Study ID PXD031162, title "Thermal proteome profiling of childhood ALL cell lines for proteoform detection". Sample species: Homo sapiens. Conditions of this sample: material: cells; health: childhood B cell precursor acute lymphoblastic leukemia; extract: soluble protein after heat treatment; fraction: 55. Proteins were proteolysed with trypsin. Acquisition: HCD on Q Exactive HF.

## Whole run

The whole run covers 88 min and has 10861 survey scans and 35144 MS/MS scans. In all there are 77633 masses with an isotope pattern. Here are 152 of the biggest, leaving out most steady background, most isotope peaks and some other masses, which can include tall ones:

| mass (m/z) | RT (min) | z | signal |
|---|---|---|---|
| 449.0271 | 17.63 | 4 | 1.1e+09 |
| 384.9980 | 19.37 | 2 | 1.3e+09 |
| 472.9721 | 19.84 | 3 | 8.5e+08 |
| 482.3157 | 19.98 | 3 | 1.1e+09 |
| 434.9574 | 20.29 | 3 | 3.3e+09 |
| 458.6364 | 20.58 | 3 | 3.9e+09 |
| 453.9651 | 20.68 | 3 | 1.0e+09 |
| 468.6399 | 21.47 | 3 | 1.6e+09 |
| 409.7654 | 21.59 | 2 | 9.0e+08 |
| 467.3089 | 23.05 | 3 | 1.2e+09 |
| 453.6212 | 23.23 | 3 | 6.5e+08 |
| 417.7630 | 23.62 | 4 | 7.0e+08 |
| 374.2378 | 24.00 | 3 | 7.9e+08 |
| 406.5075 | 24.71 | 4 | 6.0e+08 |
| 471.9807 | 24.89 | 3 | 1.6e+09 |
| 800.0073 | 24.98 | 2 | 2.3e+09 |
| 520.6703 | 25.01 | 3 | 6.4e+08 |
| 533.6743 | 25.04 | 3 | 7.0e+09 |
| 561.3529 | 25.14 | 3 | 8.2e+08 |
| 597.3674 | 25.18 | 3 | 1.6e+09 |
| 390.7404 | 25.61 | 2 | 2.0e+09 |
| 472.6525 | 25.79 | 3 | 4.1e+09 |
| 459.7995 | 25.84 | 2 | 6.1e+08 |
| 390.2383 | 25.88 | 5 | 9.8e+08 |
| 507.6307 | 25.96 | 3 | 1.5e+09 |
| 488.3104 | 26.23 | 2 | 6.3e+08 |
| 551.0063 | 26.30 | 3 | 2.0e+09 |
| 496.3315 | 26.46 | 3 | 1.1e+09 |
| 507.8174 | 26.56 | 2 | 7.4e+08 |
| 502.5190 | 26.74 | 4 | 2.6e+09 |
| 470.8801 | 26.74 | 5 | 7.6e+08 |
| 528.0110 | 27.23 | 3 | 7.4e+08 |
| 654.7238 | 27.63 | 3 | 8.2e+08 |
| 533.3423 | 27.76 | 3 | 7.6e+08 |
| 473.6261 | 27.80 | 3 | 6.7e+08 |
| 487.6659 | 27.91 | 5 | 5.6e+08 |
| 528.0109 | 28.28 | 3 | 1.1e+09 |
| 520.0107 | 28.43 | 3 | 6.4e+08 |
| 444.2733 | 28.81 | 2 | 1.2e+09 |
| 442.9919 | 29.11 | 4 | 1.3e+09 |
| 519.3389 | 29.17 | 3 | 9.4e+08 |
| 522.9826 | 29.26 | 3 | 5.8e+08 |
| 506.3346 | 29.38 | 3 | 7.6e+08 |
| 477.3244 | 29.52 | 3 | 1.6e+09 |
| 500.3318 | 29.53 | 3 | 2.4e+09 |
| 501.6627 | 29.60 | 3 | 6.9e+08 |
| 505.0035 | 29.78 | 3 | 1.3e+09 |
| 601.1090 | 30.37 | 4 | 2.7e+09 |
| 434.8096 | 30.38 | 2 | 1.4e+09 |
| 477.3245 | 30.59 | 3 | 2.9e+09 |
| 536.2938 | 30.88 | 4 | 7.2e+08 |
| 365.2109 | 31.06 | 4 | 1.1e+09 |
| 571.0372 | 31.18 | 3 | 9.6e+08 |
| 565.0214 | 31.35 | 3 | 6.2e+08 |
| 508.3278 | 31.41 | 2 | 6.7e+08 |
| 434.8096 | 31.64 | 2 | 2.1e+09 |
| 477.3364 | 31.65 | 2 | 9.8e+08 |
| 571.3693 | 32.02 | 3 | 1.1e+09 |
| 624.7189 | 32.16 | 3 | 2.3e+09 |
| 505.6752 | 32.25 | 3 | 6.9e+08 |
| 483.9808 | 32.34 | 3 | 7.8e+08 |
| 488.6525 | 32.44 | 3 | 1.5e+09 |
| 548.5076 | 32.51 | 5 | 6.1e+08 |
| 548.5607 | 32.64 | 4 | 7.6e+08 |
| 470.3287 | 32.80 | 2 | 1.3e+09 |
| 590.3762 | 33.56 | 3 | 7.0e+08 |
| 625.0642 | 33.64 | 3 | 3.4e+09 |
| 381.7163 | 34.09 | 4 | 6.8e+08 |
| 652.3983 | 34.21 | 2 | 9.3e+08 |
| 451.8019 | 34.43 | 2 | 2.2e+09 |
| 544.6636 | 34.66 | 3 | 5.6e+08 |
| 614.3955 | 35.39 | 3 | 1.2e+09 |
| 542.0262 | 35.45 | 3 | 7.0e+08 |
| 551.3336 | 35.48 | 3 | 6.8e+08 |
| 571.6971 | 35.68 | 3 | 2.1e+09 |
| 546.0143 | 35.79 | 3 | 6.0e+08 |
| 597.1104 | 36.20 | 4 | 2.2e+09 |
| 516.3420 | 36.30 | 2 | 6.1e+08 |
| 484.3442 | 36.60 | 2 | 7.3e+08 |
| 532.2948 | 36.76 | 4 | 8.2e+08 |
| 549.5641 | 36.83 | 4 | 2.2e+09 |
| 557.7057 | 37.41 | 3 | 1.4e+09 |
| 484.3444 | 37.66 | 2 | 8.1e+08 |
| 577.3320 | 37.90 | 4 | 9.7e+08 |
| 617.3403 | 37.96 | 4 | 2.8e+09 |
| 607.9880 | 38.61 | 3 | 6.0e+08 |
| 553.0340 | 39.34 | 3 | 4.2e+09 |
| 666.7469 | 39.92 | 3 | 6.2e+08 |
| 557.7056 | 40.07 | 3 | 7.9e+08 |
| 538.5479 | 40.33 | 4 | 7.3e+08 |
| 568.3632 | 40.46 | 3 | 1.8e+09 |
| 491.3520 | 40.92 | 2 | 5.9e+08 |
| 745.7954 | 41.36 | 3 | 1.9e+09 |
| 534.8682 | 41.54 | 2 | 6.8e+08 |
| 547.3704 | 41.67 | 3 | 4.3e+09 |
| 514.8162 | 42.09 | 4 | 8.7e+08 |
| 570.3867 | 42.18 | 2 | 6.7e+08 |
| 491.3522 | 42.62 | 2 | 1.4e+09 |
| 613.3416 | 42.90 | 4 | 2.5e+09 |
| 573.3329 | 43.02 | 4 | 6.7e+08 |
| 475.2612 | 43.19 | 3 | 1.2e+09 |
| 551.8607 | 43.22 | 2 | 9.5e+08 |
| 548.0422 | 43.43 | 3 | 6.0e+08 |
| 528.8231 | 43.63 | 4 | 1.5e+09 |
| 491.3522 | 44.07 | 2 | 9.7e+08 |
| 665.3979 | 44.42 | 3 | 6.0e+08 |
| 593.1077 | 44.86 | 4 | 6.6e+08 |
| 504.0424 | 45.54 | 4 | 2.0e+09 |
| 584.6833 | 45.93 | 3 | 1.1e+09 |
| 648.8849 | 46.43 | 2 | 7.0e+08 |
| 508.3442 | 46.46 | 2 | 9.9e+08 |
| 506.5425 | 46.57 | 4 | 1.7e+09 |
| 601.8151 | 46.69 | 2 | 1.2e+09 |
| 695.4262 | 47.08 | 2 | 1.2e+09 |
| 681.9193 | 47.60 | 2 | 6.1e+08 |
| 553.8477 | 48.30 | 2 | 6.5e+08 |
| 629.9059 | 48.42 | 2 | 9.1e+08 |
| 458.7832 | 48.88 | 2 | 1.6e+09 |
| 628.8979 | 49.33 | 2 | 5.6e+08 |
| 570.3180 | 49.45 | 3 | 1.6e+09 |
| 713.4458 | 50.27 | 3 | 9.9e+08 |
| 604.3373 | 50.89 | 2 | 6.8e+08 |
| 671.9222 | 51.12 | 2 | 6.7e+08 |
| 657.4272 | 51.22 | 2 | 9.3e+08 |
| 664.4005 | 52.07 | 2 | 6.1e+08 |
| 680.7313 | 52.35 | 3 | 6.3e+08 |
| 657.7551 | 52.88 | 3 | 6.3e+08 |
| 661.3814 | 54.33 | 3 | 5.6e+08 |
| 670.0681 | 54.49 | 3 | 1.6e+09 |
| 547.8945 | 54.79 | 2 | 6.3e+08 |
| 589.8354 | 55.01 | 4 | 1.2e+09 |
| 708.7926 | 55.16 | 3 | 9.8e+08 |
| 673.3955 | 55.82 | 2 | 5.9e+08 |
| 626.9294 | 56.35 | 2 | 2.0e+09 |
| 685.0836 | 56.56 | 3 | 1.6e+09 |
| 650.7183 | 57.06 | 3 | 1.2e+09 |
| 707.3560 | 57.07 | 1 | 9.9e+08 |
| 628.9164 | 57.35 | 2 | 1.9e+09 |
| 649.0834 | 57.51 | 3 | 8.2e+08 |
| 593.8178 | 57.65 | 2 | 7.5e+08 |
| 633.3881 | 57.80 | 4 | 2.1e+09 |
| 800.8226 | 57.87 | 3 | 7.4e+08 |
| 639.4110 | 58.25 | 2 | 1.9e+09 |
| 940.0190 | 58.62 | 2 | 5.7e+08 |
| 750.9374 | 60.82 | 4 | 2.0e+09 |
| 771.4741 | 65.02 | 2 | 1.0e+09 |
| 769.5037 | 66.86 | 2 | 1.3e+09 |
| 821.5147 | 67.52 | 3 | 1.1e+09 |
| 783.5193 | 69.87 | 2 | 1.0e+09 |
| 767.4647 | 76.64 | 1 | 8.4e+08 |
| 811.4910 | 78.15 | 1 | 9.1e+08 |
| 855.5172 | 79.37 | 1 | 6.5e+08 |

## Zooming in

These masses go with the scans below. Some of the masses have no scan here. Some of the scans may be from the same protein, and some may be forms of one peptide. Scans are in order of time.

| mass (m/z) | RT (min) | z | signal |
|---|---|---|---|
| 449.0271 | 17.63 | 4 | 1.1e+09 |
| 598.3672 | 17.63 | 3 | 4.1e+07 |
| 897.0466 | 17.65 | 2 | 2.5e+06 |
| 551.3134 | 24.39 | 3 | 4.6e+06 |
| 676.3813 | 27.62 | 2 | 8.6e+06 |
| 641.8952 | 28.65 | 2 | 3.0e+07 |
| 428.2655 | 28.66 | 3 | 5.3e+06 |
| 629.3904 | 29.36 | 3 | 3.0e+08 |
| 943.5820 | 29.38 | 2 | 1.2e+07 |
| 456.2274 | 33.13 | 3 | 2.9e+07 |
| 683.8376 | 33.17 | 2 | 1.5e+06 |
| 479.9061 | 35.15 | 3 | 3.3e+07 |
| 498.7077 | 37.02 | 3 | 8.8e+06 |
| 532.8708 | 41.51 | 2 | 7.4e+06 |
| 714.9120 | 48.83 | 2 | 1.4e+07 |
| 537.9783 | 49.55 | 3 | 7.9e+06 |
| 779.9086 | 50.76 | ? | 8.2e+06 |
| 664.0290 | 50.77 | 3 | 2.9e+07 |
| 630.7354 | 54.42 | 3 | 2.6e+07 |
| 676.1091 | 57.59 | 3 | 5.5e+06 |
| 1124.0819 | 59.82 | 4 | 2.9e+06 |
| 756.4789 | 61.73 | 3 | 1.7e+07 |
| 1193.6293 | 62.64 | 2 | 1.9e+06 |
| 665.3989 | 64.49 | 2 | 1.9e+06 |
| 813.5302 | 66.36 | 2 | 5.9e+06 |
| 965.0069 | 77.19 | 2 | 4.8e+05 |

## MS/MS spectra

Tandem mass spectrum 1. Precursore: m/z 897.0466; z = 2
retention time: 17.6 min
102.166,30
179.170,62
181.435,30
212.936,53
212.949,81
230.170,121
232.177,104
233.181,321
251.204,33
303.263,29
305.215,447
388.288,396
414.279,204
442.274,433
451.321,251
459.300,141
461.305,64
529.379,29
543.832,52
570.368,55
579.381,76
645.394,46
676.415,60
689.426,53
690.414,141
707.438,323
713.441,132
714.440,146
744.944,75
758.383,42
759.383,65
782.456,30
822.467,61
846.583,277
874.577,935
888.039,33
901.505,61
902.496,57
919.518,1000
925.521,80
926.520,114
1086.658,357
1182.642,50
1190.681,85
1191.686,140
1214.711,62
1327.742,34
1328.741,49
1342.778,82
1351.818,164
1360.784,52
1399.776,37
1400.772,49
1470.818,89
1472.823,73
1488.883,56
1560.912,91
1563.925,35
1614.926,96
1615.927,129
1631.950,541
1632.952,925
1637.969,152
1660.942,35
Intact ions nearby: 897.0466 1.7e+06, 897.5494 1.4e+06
Peptide call: [TMTpro]-HK[TMTpro]PDQQK[TMTpro]
Probability correct: 99%
Explained peaks:
451.321: y1
579.381: y2
707.438: y3
822.467: y4
919.518: y5
1351.818: y6
676.415: y6²⁺
442.274: b1
874.577: b2
1086.658: b4
543.832: b4²⁺
1214.711: b5
1342.778: b6
689.426: y3-H2O
690.414: y3-NH3
901.505: y5-H2O
902.496: y5-NH3
414.279: a1
846.583: a2
888.039: prec-H2O²⁺
645.394: internal K[TMTpro]PD
305.215: intact tag

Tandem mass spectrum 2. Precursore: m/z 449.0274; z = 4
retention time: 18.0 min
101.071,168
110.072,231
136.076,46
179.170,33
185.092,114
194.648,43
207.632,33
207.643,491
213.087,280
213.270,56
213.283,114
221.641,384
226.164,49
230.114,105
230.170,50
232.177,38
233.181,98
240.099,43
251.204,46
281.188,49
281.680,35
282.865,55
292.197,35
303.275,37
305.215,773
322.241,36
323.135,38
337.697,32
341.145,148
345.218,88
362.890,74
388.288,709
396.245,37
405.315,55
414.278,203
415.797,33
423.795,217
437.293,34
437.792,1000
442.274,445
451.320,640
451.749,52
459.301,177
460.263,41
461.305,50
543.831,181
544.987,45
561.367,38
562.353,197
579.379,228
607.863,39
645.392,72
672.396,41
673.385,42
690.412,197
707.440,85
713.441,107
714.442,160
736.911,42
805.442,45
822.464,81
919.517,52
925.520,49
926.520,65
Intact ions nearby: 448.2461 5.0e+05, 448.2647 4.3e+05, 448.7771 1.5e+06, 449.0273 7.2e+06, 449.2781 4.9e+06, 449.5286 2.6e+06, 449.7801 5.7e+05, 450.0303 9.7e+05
The same neutral mass as scan 1, at another charge and at about the same time. Shared peaks include that scan's b1, b4²⁺, y1, y2, y3, y4 and y5.
Peptide call: [TMTpro]-HK[TMTpro]PDQQK[TMTpro]
Probability correct: 99%
Explained peaks:
451.320: y1
226.164: y1²⁺
579.379: y2
707.440: y3
822.464: y4
919.517: y5
460.263: y5²⁺
442.274: b1
221.641: b1²⁺
437.792: b2²⁺
292.197: b2³⁺
543.831: b4²⁺
362.890: b4³⁺
607.863: b5²⁺
561.367: y2-H2O
562.353: y2-NH3
281.680: y2-NH3²⁺
690.412: y3-NH3
805.442: y4-NH3
451.749: y5-NH3²⁺
414.278: a1
185.092: internal PD-CO
213.087: internal PD
341.145: internal PDQ
645.392: internal K[TMTpro]PD
101.071: imm. Q
110.072: imm. H
305.215: intact tag

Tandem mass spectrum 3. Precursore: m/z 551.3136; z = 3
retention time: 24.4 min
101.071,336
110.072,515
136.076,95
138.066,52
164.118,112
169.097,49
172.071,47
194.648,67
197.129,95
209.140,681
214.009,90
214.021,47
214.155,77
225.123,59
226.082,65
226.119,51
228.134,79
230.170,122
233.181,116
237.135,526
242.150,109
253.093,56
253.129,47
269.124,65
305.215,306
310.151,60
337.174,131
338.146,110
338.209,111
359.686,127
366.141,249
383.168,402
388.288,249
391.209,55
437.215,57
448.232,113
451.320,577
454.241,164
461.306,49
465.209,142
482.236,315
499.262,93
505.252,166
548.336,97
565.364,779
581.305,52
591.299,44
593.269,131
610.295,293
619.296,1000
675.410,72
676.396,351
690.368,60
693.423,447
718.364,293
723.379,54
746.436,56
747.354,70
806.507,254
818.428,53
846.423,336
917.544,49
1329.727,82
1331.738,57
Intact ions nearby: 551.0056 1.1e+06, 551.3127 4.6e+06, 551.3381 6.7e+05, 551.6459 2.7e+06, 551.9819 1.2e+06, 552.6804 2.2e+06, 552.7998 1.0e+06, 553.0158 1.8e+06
Peptide call: HVPGGGNVQIQNK[TMTpro]
Probability correct: 99%
Explained peaks:
451.320: y1
565.364: y2
693.423: y3
806.507: y4
237.135: b2
391.209: b4
448.232: b5
505.252: b6
253.129: b6²⁺
619.296: b7
310.151: b7²⁺
718.364: b8
359.686: b8²⁺
846.423: b9
548.336: y2-NH3
675.410: y3-H2O
676.396: y3-NH3
917.544: y5-NH3
209.140: a2
591.299: a7
690.368: a8
818.428: a9
172.071: internal GN
197.129: internal VP
214.155: internal QI-CO
228.134: internal VQ
242.150: internal QI
269.124: internal PGGG
383.168: internal PGGGN
482.236: internal PGGGNV
101.071: imm. Q
110.072: imm. H
305.215: intact tag

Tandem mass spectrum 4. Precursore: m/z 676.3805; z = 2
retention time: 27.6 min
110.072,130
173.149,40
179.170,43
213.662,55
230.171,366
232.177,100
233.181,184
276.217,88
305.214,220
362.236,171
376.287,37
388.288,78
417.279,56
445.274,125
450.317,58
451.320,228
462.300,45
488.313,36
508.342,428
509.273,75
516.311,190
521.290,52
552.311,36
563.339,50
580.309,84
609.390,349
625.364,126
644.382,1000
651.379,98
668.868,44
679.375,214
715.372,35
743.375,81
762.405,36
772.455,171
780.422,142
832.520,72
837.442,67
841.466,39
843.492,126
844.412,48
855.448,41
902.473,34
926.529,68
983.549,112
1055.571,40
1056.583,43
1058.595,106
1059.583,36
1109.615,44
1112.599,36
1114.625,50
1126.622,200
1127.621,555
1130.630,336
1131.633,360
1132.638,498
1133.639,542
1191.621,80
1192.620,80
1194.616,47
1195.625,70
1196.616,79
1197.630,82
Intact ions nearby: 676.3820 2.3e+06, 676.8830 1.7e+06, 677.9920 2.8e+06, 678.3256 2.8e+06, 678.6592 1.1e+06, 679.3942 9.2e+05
Peptide call: [TMTpro]-GM[Oxidation]AYTGK[TMTpro]
Probability correct: 99%
Explained peaks:
451.320: y1
508.342: y2
609.390: y3
772.455: y4
843.492: y5
362.236: b1
509.273: b2
580.309: b3
743.375: b4
926.529: y6-CH4SO
445.274: b2-CH4SO
516.311: b3-CH4SO
679.375: b4-CH4SO
780.422: b5-CH4SO
837.442: b6-CH4SO
552.311: a3
644.382: prec-CH4SO²⁺
305.214: intact tag

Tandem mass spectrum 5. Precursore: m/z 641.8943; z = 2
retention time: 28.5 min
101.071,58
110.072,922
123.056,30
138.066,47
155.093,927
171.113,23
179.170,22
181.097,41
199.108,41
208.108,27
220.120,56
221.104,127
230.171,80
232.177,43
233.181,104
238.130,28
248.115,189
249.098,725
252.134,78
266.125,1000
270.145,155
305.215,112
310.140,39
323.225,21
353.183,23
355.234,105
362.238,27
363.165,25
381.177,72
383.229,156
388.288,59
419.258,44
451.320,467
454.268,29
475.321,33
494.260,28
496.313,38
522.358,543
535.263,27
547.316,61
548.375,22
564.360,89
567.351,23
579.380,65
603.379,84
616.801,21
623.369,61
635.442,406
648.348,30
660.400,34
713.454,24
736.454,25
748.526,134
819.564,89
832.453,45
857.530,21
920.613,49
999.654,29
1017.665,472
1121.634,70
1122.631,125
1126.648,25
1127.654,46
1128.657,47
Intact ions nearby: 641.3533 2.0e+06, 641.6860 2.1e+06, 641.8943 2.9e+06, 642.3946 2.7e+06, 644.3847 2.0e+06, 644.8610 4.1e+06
Peptide call: HQPTAIIAK[TMTpro]
Probability correct: 99%
Explained peaks:
451.320: y1
522.358: y2
635.442: y3
748.526: y4
819.564: y5
920.613: y6
1017.665: y7
266.125: b2
535.263: b5
648.348: b6
999.654: y7-H2O
564.360: y8-H2O²⁺
248.115: b2-H2O
249.098: b2-NH3
238.130: a2
171.113: internal PT-CO
181.097: internal PT-H2O
199.108: internal PT
252.134: internal PTA-H2O
270.145: internal PTA
383.229: internal PTAI
496.313: internal PTAII
567.351: internal PTAIIA
101.071: imm. Q
110.072: imm. H
305.215: intact tag

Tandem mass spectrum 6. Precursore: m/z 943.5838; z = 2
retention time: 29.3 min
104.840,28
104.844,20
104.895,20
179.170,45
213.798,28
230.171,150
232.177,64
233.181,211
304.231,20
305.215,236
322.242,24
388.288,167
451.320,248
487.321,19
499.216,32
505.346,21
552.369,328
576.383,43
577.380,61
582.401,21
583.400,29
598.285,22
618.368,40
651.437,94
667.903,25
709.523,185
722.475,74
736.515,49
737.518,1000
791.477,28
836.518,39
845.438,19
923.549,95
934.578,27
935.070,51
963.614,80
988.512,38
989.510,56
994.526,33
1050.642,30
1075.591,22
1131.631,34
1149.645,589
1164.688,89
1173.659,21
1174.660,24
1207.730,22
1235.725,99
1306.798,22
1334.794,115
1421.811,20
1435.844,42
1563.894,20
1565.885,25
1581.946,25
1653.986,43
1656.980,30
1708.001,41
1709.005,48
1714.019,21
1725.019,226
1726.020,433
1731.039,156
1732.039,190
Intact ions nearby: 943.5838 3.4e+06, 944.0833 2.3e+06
Peptide call: [TMTpro]-K[TMTpro]PESNAVTK[TMTpro]
Probability correct: 99%
Explained peaks:
451.320: y1
552.369: y2
651.437: y3
722.475: y4
836.518: y5
923.549: y6
1149.645: y8
737.518: b1
963.614: b3
1050.642: b4
1164.688: b5
1235.725: b6
618.368: b6²⁺
1334.794: b7
667.903: b7²⁺
1435.844: b8
1131.631: y8-H2O
709.523: a1
1207.730: a6
1306.798: a7
934.578: prec-H2O²⁺
935.070: prec-NH3²⁺
499.216: internal PESNA
598.285: internal PESNAV
305.215: intact tag

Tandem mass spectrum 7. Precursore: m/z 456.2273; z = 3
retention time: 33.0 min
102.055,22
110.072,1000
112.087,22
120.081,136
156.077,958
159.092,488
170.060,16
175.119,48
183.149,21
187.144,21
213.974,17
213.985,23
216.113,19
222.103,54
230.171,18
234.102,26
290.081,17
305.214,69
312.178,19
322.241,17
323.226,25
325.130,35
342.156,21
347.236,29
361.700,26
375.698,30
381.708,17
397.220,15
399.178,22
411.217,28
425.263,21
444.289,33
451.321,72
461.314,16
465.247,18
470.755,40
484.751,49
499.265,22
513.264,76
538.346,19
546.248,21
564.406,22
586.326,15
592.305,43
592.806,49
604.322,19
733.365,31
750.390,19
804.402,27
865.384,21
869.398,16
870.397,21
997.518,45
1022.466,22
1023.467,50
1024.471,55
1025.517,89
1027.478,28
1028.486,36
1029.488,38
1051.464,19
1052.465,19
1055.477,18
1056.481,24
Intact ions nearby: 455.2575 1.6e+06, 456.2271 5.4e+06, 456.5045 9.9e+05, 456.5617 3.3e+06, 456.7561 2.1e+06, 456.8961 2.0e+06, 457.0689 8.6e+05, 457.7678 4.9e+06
Peptide call: [TMTpro]-RC[Carbamidomethyl]EAFGWH
Probability correct: 99%
Explained peaks:
156.077: y1
342.156: y2
399.178: y3
546.248: y4
461.314: b1
750.390: b3
375.698: b3²⁺
411.217: b4²⁺
484.751: b5²⁺
1025.517: b6
513.264: b6²⁺
604.322: b2-NH3
733.365: b3-NH3
804.402: b4-NH3
997.518: a6
290.081: internal C[Carbamidomethyl]E
102.055: imm. E
110.072: imm. H
112.087: imm. R-NH3
120.081: imm. F
159.092: imm. W
305.214: intact tag

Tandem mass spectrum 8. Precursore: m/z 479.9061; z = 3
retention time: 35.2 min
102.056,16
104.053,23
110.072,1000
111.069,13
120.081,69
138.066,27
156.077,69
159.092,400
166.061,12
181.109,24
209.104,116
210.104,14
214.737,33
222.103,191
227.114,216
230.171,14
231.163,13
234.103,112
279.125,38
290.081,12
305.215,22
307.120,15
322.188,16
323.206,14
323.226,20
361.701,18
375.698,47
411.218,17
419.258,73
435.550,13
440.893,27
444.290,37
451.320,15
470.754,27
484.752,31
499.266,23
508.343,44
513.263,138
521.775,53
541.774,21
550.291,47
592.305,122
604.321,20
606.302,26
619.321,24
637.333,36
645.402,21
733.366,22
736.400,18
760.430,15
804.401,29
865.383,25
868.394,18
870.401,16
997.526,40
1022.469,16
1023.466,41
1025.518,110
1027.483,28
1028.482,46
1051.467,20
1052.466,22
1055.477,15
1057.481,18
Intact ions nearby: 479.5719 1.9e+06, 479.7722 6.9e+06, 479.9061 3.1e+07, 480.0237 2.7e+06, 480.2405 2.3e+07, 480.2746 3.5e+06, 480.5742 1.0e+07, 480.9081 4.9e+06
Relative to scan 7, this peptide measures about 71.04 Da heavier. Shared peaks include that scan's b3²⁺, b4²⁺, b5²⁺, b6 and b6²⁺. Shifted by that mass: scan 7's y1 to 227.114 (y2 here).
Peptide call: [TMTpro]-RC[Carbamidomethyl]EAFGWHA
Probability correct: 99%
Explained peaks:
227.114: y2
231.163: b1²⁺
375.698: b3²⁺
411.218: b4²⁺
484.752: b5²⁺
1025.518: b6
513.263: b6²⁺
606.302: b7²⁺
209.104: y2-H2O
604.321: b2-NH3
733.366: b3-NH3
804.401: b4-NH3
997.526: a6
290.081: internal C[Carbamidomethyl]E
102.056: imm. E
110.072: imm. H
120.081: imm. F
159.092: imm. W
305.215: intact tag

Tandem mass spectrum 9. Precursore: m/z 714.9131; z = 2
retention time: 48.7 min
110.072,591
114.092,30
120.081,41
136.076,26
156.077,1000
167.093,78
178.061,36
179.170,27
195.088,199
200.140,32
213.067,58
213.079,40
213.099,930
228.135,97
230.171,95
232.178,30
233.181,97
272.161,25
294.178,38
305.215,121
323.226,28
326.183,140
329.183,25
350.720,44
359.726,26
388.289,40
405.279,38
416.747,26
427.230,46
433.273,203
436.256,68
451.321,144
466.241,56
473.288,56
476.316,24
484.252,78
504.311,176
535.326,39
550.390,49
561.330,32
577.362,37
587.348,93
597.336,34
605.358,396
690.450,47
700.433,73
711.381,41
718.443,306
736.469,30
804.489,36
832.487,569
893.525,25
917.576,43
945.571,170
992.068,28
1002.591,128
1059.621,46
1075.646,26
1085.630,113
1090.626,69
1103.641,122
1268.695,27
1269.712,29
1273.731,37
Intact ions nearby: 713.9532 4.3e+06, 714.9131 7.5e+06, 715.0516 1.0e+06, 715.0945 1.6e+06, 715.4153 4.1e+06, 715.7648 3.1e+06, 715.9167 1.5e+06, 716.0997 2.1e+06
Peptide call: [TMTpro]-QATINIGTIGH
Probability correct: 99%
Explained peaks:
156.077: y1
213.099: y2
326.183: y3
427.230: y4
484.252: y5
597.336: y6
711.381: y7
433.273: b1
504.311: b2
605.358: b3
718.443: b4
832.487: b5
945.571: b6
1002.591: b7
1103.641: b8
195.088: y2-H2O
466.241: y5-H2O
587.348: b3-H2O
700.433: b4-H2O
1085.630: b8-H2O
405.279: a1
476.316: a2
577.362: a3
690.450: a4
804.489: a5
917.576: a6
1075.646: a8
200.140: internal IN-CO
228.135: internal IN
272.161: internal IGT
329.183: internal TIN
110.072: imm. H
305.215: intact tag

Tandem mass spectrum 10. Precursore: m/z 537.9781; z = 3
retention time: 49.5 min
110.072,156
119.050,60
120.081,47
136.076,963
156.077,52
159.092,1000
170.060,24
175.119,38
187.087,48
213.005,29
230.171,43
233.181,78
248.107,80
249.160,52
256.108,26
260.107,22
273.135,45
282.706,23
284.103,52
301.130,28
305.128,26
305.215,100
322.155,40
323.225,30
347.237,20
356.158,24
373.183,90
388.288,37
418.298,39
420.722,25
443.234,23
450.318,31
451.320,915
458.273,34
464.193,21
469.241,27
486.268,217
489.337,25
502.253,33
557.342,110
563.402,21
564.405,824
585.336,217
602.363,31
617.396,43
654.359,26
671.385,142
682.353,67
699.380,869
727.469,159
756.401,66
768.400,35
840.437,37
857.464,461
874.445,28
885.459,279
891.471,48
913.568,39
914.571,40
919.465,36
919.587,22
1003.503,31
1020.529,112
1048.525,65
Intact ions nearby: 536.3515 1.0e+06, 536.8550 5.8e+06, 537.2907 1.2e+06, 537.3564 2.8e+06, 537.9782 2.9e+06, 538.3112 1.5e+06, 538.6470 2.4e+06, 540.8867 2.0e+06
Peptide call: RSELVNWYLK[TMTpro]
Probability correct: 99%
Explained peaks:
451.320: y1
564.405: y2
282.706: y2²⁺
727.469: y3
373.183: b3
486.268: b4
585.336: b5
699.380: b6
885.459: b7
443.234: b7²⁺
1048.525: b8
356.158: b3-NH3
469.241: b4-NH3
682.353: b6-NH3
458.273: a4
557.342: a5
671.385: a6
857.464: a7
1020.529: a8
273.135: internal NW-CO
301.130: internal NW
464.193: internal NWY
136.076: imm. Y
159.092: imm. W
305.215: intact tag

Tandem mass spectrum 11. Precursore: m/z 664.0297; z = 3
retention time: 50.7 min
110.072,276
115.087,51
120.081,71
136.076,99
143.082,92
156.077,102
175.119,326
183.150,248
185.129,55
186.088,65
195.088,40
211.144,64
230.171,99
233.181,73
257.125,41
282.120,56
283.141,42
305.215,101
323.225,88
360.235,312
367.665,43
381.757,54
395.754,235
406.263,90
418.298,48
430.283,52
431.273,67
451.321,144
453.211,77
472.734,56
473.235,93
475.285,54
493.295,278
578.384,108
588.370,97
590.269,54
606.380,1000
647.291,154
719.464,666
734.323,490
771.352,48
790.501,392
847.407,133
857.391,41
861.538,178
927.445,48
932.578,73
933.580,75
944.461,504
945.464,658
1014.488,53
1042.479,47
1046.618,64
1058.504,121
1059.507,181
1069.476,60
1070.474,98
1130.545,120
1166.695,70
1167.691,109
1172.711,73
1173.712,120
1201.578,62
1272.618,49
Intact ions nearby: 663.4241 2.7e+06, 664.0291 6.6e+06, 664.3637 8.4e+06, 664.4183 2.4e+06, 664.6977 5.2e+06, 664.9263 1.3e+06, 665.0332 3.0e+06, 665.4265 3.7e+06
Peptide call: [TMTpro]-TSILAAANPISGHYDR
Probability correct: 99%
Explained peaks:
175.119: y1
453.211: y3
590.269: y4
647.291: y5
734.323: y6
367.665: y6²⁺
847.407: y7
944.461: y8
472.734: y8²⁺
1058.504: y9
406.263: b1
493.295: b2
606.380: b3
719.464: b4
790.501: b5
861.538: b6
932.578: b7
1046.618: b8
475.285: b2-H2O
588.370: b3-H2O
578.384: a3
115.087: internal AA-CO
143.082: internal AA
183.150: internal PI-CO
185.129: internal LA
186.088: internal AN
195.088: internal GH
211.144: internal PI
257.125: internal AAN
282.120: internal SGH
283.141: internal ANP
110.072: imm. H
136.076: imm. Y
305.215: intact tag
933.580: b7 M+1

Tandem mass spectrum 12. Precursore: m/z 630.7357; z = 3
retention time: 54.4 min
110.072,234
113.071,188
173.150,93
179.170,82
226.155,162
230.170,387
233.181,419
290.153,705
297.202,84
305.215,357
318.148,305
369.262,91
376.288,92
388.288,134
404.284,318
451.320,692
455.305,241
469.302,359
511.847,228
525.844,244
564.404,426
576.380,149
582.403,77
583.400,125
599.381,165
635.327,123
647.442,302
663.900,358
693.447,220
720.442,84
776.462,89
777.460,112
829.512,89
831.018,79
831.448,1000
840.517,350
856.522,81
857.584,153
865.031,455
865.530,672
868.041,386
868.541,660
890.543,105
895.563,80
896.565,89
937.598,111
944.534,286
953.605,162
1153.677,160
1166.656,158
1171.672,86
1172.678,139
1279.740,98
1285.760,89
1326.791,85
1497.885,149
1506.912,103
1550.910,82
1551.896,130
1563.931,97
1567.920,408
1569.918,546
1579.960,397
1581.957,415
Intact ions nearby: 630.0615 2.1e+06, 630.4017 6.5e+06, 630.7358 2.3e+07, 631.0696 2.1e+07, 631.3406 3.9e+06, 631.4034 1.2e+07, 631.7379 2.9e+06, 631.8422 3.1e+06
Peptide call: [TMTpro]-K[TMTpro]GE[Methyl]IFELK[TMTpro]
Probability correct: 90%
Explained peaks:
451.320: y1
564.404: y2
693.447: y3
840.517: y4
953.605: y5
1153.677: y7
369.262: b1²⁺
937.598: b3
469.302: b3²⁺
525.844: b4²⁺
599.381: b5²⁺
1326.791: b6
663.900: b6²⁺
720.442: b7²⁺
305.215: intact tag

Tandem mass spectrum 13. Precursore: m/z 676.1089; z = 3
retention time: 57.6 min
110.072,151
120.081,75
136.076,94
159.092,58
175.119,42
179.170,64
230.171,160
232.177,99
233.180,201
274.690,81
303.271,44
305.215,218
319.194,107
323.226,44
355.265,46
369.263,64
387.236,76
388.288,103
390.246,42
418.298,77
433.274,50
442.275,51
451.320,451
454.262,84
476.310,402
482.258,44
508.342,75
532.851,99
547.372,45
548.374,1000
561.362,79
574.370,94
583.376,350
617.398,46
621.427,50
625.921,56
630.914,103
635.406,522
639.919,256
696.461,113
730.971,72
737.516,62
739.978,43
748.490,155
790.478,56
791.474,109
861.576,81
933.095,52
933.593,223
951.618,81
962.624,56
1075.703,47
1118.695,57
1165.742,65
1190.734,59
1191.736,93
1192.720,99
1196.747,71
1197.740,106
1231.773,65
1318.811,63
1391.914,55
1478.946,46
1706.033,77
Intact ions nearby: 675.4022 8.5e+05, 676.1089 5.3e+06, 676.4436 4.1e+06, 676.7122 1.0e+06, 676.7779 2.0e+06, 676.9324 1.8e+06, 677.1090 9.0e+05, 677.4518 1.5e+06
Peptide call: [TMTpro]-K[TMTpro]VDLTLLSPK[TMTpro]
Probability correct: 99%
Explained peaks:
451.320: y1
548.374: y2
274.690: y2²⁺
635.406: y3
748.490: y4
861.576: y5
962.624: y6
1075.703: y7
1190.734: y8
737.516: b1
369.263: b1²⁺
951.618: b3
476.310: b3²⁺
532.851: b4²⁺
1165.742: b5
583.376: b5²⁺
639.919: b6²⁺
1391.914: b7
696.461: b7²⁺
1478.946: b8
739.978: b8²⁺
617.398: y3-H2O
574.370: b5-H2O²⁺
630.914: b6-H2O²⁺
730.971: b8-H2O²⁺
305.215: intact tag

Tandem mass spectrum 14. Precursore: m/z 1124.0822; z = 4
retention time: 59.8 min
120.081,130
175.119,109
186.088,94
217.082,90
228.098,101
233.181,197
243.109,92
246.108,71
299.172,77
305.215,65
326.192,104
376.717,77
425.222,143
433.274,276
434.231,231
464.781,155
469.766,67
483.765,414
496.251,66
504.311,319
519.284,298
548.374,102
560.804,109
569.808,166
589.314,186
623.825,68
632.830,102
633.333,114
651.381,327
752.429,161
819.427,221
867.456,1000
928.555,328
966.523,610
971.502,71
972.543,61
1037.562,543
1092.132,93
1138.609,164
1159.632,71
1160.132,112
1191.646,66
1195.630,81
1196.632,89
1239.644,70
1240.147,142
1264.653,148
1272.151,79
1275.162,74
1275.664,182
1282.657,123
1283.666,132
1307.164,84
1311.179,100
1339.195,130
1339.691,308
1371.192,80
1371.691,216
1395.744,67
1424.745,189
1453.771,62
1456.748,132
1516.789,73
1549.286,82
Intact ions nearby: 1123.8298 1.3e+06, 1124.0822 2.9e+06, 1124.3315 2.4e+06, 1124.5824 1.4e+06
Peptide call: [TMTpro]-QAFTDVATGSLGQGLGAAC[Carbamidomethyl]GM[Oxidation]AYTGK[TMTpro]YFDK[TMTpro]ASYR at M+2
Probability correct: 98%
Explained peaks:
175.119: y1
496.251: y4
928.555: y5
464.781: y5²⁺
972.543: y11²⁺
1307.164: y17²⁺
1371.192: y19²⁺
433.274: b1
504.311: b2
651.381: b3
752.429: b4
867.456: b5
966.523: b6
1037.562: b7
1138.609: b8
1195.630: b9
1282.657: b10
1395.744: b11
1275.162: y17-CH4SO²⁺
1339.195: y19-CH4SO²⁺
1264.653: b10-H2O
186.088: internal GQ
217.082: internal TD
228.098: internal TGS-H2O
243.109: internal GQG
246.108: internal TGS
299.172: internal LGQ
120.081: imm. F
305.215: intact tag
1196.632: b9 M+1
1275.664: y17-CH4SO²⁺ M+1
1283.666: b10 M+1
1339.691: y19-CH4SO²⁺ M+1
1371.691: y19²⁺ M+1

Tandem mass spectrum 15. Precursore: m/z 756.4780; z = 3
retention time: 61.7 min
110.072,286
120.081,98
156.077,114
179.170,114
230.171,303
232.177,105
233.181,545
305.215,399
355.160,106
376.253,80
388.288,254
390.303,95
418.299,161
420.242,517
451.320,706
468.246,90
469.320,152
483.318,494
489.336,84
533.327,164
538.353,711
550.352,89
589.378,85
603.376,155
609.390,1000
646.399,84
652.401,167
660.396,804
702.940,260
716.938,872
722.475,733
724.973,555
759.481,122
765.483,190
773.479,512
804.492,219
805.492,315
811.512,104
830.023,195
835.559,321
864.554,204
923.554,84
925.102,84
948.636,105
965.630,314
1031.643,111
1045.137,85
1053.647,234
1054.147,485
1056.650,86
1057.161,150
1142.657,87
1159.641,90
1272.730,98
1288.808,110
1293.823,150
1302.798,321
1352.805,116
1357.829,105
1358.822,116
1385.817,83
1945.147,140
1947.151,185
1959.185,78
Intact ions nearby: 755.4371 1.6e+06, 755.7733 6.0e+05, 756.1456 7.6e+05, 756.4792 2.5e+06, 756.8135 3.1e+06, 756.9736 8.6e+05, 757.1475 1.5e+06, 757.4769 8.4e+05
Peptide call: [TMTpro]-DLK[TMTpro]PE[Methyl]NLLLASK[TMTpro]
Probability correct: 65%
Explained peaks:
451.320: y1
538.353: y2
609.390: y3
722.475: y4
835.559: y5
948.636: y6
1302.798: y9
420.242: b1
533.327: b2
965.630: b3
483.318: b3²⁺
603.376: b5²⁺
660.396: b6²⁺
716.938: b7²⁺
773.479: b8²⁺
830.023: b9²⁺
355.160: internal PE[Methyl]N
468.246: internal PE[Methyl]NL
305.215: intact tag

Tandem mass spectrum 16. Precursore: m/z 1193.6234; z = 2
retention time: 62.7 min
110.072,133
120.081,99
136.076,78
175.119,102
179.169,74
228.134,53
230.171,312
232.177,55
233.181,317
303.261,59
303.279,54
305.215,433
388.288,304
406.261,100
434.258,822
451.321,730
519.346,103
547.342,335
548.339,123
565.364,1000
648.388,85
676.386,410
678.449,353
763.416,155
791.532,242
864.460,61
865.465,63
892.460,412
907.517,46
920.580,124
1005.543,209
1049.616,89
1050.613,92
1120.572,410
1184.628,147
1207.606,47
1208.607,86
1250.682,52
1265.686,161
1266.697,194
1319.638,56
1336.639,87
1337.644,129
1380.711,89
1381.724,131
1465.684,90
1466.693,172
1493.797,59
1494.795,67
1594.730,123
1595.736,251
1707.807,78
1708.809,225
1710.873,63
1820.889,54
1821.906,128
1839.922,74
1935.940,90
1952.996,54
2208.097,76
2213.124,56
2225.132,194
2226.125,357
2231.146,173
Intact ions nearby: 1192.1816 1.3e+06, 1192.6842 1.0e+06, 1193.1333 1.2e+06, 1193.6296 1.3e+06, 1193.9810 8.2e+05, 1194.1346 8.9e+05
Peptide call: no peptide assigned

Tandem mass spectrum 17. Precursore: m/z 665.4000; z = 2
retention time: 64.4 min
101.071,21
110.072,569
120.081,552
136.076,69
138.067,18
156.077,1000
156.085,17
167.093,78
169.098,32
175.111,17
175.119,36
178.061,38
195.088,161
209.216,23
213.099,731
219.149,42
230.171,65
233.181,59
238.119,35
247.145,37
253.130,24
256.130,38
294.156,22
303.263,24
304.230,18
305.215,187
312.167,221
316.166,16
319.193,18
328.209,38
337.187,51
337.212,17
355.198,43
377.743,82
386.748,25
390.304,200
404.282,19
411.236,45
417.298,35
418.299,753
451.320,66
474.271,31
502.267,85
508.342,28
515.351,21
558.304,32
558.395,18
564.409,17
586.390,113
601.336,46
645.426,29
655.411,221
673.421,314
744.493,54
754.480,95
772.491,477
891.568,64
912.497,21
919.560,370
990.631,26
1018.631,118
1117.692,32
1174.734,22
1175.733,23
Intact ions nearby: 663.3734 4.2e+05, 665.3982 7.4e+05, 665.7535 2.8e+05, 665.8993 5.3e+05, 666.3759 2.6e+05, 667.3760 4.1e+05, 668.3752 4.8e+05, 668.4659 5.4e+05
Peptide call: [TMTpro]-LPASVFVVGH
Probability correct: 99%
Explained peaks:
156.077: y1
213.099: y2
312.167: y3
411.236: y4
558.304: y5
912.497: y9
418.299: b1
515.351: b2
586.390: b3
673.421: b4
772.491: b5
919.560: b6
1018.631: b7
1117.692: b8
138.067: y1-H2O
195.088: y2-H2O
294.156: y3-H2O
655.411: b4-H2O
754.480: b5-H2O
390.304: a1
558.395: a3
645.426: a4
744.493: a5
891.568: a6
990.631: a7
169.098: internal PA
219.149: internal VF-CO
238.119: internal PAS-H2O
247.145: internal VF
256.130: internal PAS
355.198: internal PASV
502.267: internal PASVF
601.336: internal PASVFV
110.072: imm. H
120.081: imm. F
305.215: intact tag

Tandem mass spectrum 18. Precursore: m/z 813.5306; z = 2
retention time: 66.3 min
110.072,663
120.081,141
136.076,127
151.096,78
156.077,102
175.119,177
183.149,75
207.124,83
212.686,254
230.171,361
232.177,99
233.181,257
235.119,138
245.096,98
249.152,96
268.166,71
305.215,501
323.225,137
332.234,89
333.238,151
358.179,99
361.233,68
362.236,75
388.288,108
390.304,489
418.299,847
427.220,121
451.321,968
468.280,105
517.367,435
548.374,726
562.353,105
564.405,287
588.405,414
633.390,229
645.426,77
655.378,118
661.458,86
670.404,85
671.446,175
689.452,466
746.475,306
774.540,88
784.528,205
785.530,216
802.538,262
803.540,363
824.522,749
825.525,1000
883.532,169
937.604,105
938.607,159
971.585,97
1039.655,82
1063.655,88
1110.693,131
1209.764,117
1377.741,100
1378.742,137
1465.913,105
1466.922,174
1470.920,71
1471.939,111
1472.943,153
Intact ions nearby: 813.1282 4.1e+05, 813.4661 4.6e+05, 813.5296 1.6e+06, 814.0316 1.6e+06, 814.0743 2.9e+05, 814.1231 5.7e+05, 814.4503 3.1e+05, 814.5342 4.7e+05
Peptide call: [TMTpro]-IVATLPYIK[TMTpro]
Probability correct: 99%
Explained peaks:
451.321: y1
564.405: y2
824.522: y4
937.604: y5
418.299: b1
517.367: b2
588.405: b3
689.452: b4
802.538: b5
671.446: b4-H2O
784.528: b5-H2O
390.304: a1
661.458: a4
774.540: a5
136.076: imm. Y
305.215: intact tag

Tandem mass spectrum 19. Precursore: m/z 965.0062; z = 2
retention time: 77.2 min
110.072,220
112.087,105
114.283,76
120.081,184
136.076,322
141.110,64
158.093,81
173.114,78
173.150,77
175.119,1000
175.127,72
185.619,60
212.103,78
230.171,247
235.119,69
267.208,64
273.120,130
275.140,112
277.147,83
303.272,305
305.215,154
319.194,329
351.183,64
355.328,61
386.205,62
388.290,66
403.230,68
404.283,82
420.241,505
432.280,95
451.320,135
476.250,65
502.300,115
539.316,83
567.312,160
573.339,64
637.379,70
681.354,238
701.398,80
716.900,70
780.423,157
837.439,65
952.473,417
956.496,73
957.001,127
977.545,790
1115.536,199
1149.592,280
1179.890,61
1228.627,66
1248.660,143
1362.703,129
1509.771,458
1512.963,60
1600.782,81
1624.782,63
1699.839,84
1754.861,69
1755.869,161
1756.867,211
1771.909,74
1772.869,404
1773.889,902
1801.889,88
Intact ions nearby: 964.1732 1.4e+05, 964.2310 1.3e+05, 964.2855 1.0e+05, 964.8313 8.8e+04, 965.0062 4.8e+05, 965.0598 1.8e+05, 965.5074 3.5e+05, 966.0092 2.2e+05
Peptide call: [TMTpro]-DFNVGDYIQAVLDR
Probability correct: 99%
Explained peaks:
175.119: y1
403.230: y3
502.300: y4
573.339: y5
701.398: y6
977.545: y8
1149.592: y10
1248.660: y11
1362.703: y12
1509.771: y13
420.241: b1
567.312: b2
681.354: b3
780.423: b4
837.439: b5
952.473: b6
1115.536: b7
1228.627: b8
158.093: y1-NH3
273.120: y2-NH3
386.205: y3-NH3
539.316: a2
956.496: prec-NH3²⁺
476.250: internal YIQA
112.087: imm. R-NH3
120.081: imm. F
136.076: imm. Y
305.215: intact tag
957.001: prec-NH3²⁺ M+1

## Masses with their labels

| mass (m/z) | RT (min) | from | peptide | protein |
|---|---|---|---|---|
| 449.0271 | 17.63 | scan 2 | [TMTpro]-HK[TMTpro]PDQQK[TMTpro] | TKT |
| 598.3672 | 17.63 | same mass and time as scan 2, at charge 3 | [TMTpro]-HK[TMTpro]PDQQK[TMTpro] | TKT |
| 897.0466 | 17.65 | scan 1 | [TMTpro]-HK[TMTpro]PDQQK[TMTpro] | TKT |
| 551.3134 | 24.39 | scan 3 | HVPGGGNVQIQNK[TMTpro] | MAP4 |
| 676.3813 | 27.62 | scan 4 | [TMTpro]-GM[Oxidation]AYTGK[TMTpro] | TKT (or a close relative) |
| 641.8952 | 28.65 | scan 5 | HQPTAIIAK[TMTpro] | TKT |
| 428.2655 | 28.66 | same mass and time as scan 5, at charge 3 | HQPTAIIAK[TMTpro] | TKT |
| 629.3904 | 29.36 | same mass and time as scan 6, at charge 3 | [TMTpro]-K[TMTpro]PESNAVTK[TMTpro] | MAP4 |
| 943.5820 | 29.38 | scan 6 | [TMTpro]-K[TMTpro]PESNAVTK[TMTpro] | MAP4 |
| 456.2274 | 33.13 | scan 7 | [TMTpro]-RC[Carbamidomethyl]EAFGWH | TKT |
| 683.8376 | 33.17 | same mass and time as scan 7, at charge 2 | [TMTpro]-RC[Carbamidomethyl]EAFGWH | TKT |
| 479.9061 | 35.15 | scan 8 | [TMTpro]-RC[Carbamidomethyl]EAFGWHA | TKT |
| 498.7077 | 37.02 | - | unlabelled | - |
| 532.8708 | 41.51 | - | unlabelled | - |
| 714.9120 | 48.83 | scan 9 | [TMTpro]-QATINIGTIGH | EIF2S3B (or a close relative) |
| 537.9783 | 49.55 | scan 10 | RSELVNWYLK[TMTpro] | MCM6 |
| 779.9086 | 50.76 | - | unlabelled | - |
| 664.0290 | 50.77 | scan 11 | [TMTpro]-TSILAAANPISGHYDR | MCM6 |
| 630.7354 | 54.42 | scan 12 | [TMTpro]-K[TMTpro]GE[Methyl]IFELK[TMTpro] | AP2B1 (or a close relative) |
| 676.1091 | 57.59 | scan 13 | [TMTpro]-K[TMTpro]VDLTLLSPK[TMTpro] | a variant or close relative of MAP4 |
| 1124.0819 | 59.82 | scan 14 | [TMTpro]-QAFTDVATGSLGQGLGAAC[Carbamidomethyl]GM[Oxidation]AYTGK[TMTpro]YFDK[TMTpro]ASYR at M+2 | TKT |
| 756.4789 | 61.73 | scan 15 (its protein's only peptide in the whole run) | [TMTpro]-DLK[TMTpro]PE[Methyl]NLLLASK[TMTpro] (uncertain) | CAMK2B (or a close relative), if the peptide is right (rests on one peptide) |
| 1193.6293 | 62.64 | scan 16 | unlabelled | - |
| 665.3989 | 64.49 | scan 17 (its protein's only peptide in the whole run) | [TMTpro]-LPASVFVVGH | DOP1B (rests on one peptide) |
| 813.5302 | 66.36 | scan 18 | [TMTpro]-IVATLPYIK[TMTpro] | POLR2B |
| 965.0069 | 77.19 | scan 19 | [TMTpro]-DFNVGDYIQAVLDR | PYGL |

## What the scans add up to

- Scans 1, 2, 4, 5, 7, 8 and 14: 6 peptides of Transketolase (TKT, P29401). These scans cover residues 5-11, 115-148, 205-213 and 233-241 of its 623 residues. 1 of the peptides could also come from a close relative.
- Scans 3, 6 and 13: 3 peptides of Microtubule-associated protein 4 (MAP4, P27816) or of its close relatives.
- Scans 10 and 11: 2 peptides of DNA replication licensing factor MCM6 (MCM6, Q14566). These scans cover residues 497-512 and 745-754 of its 821 residues.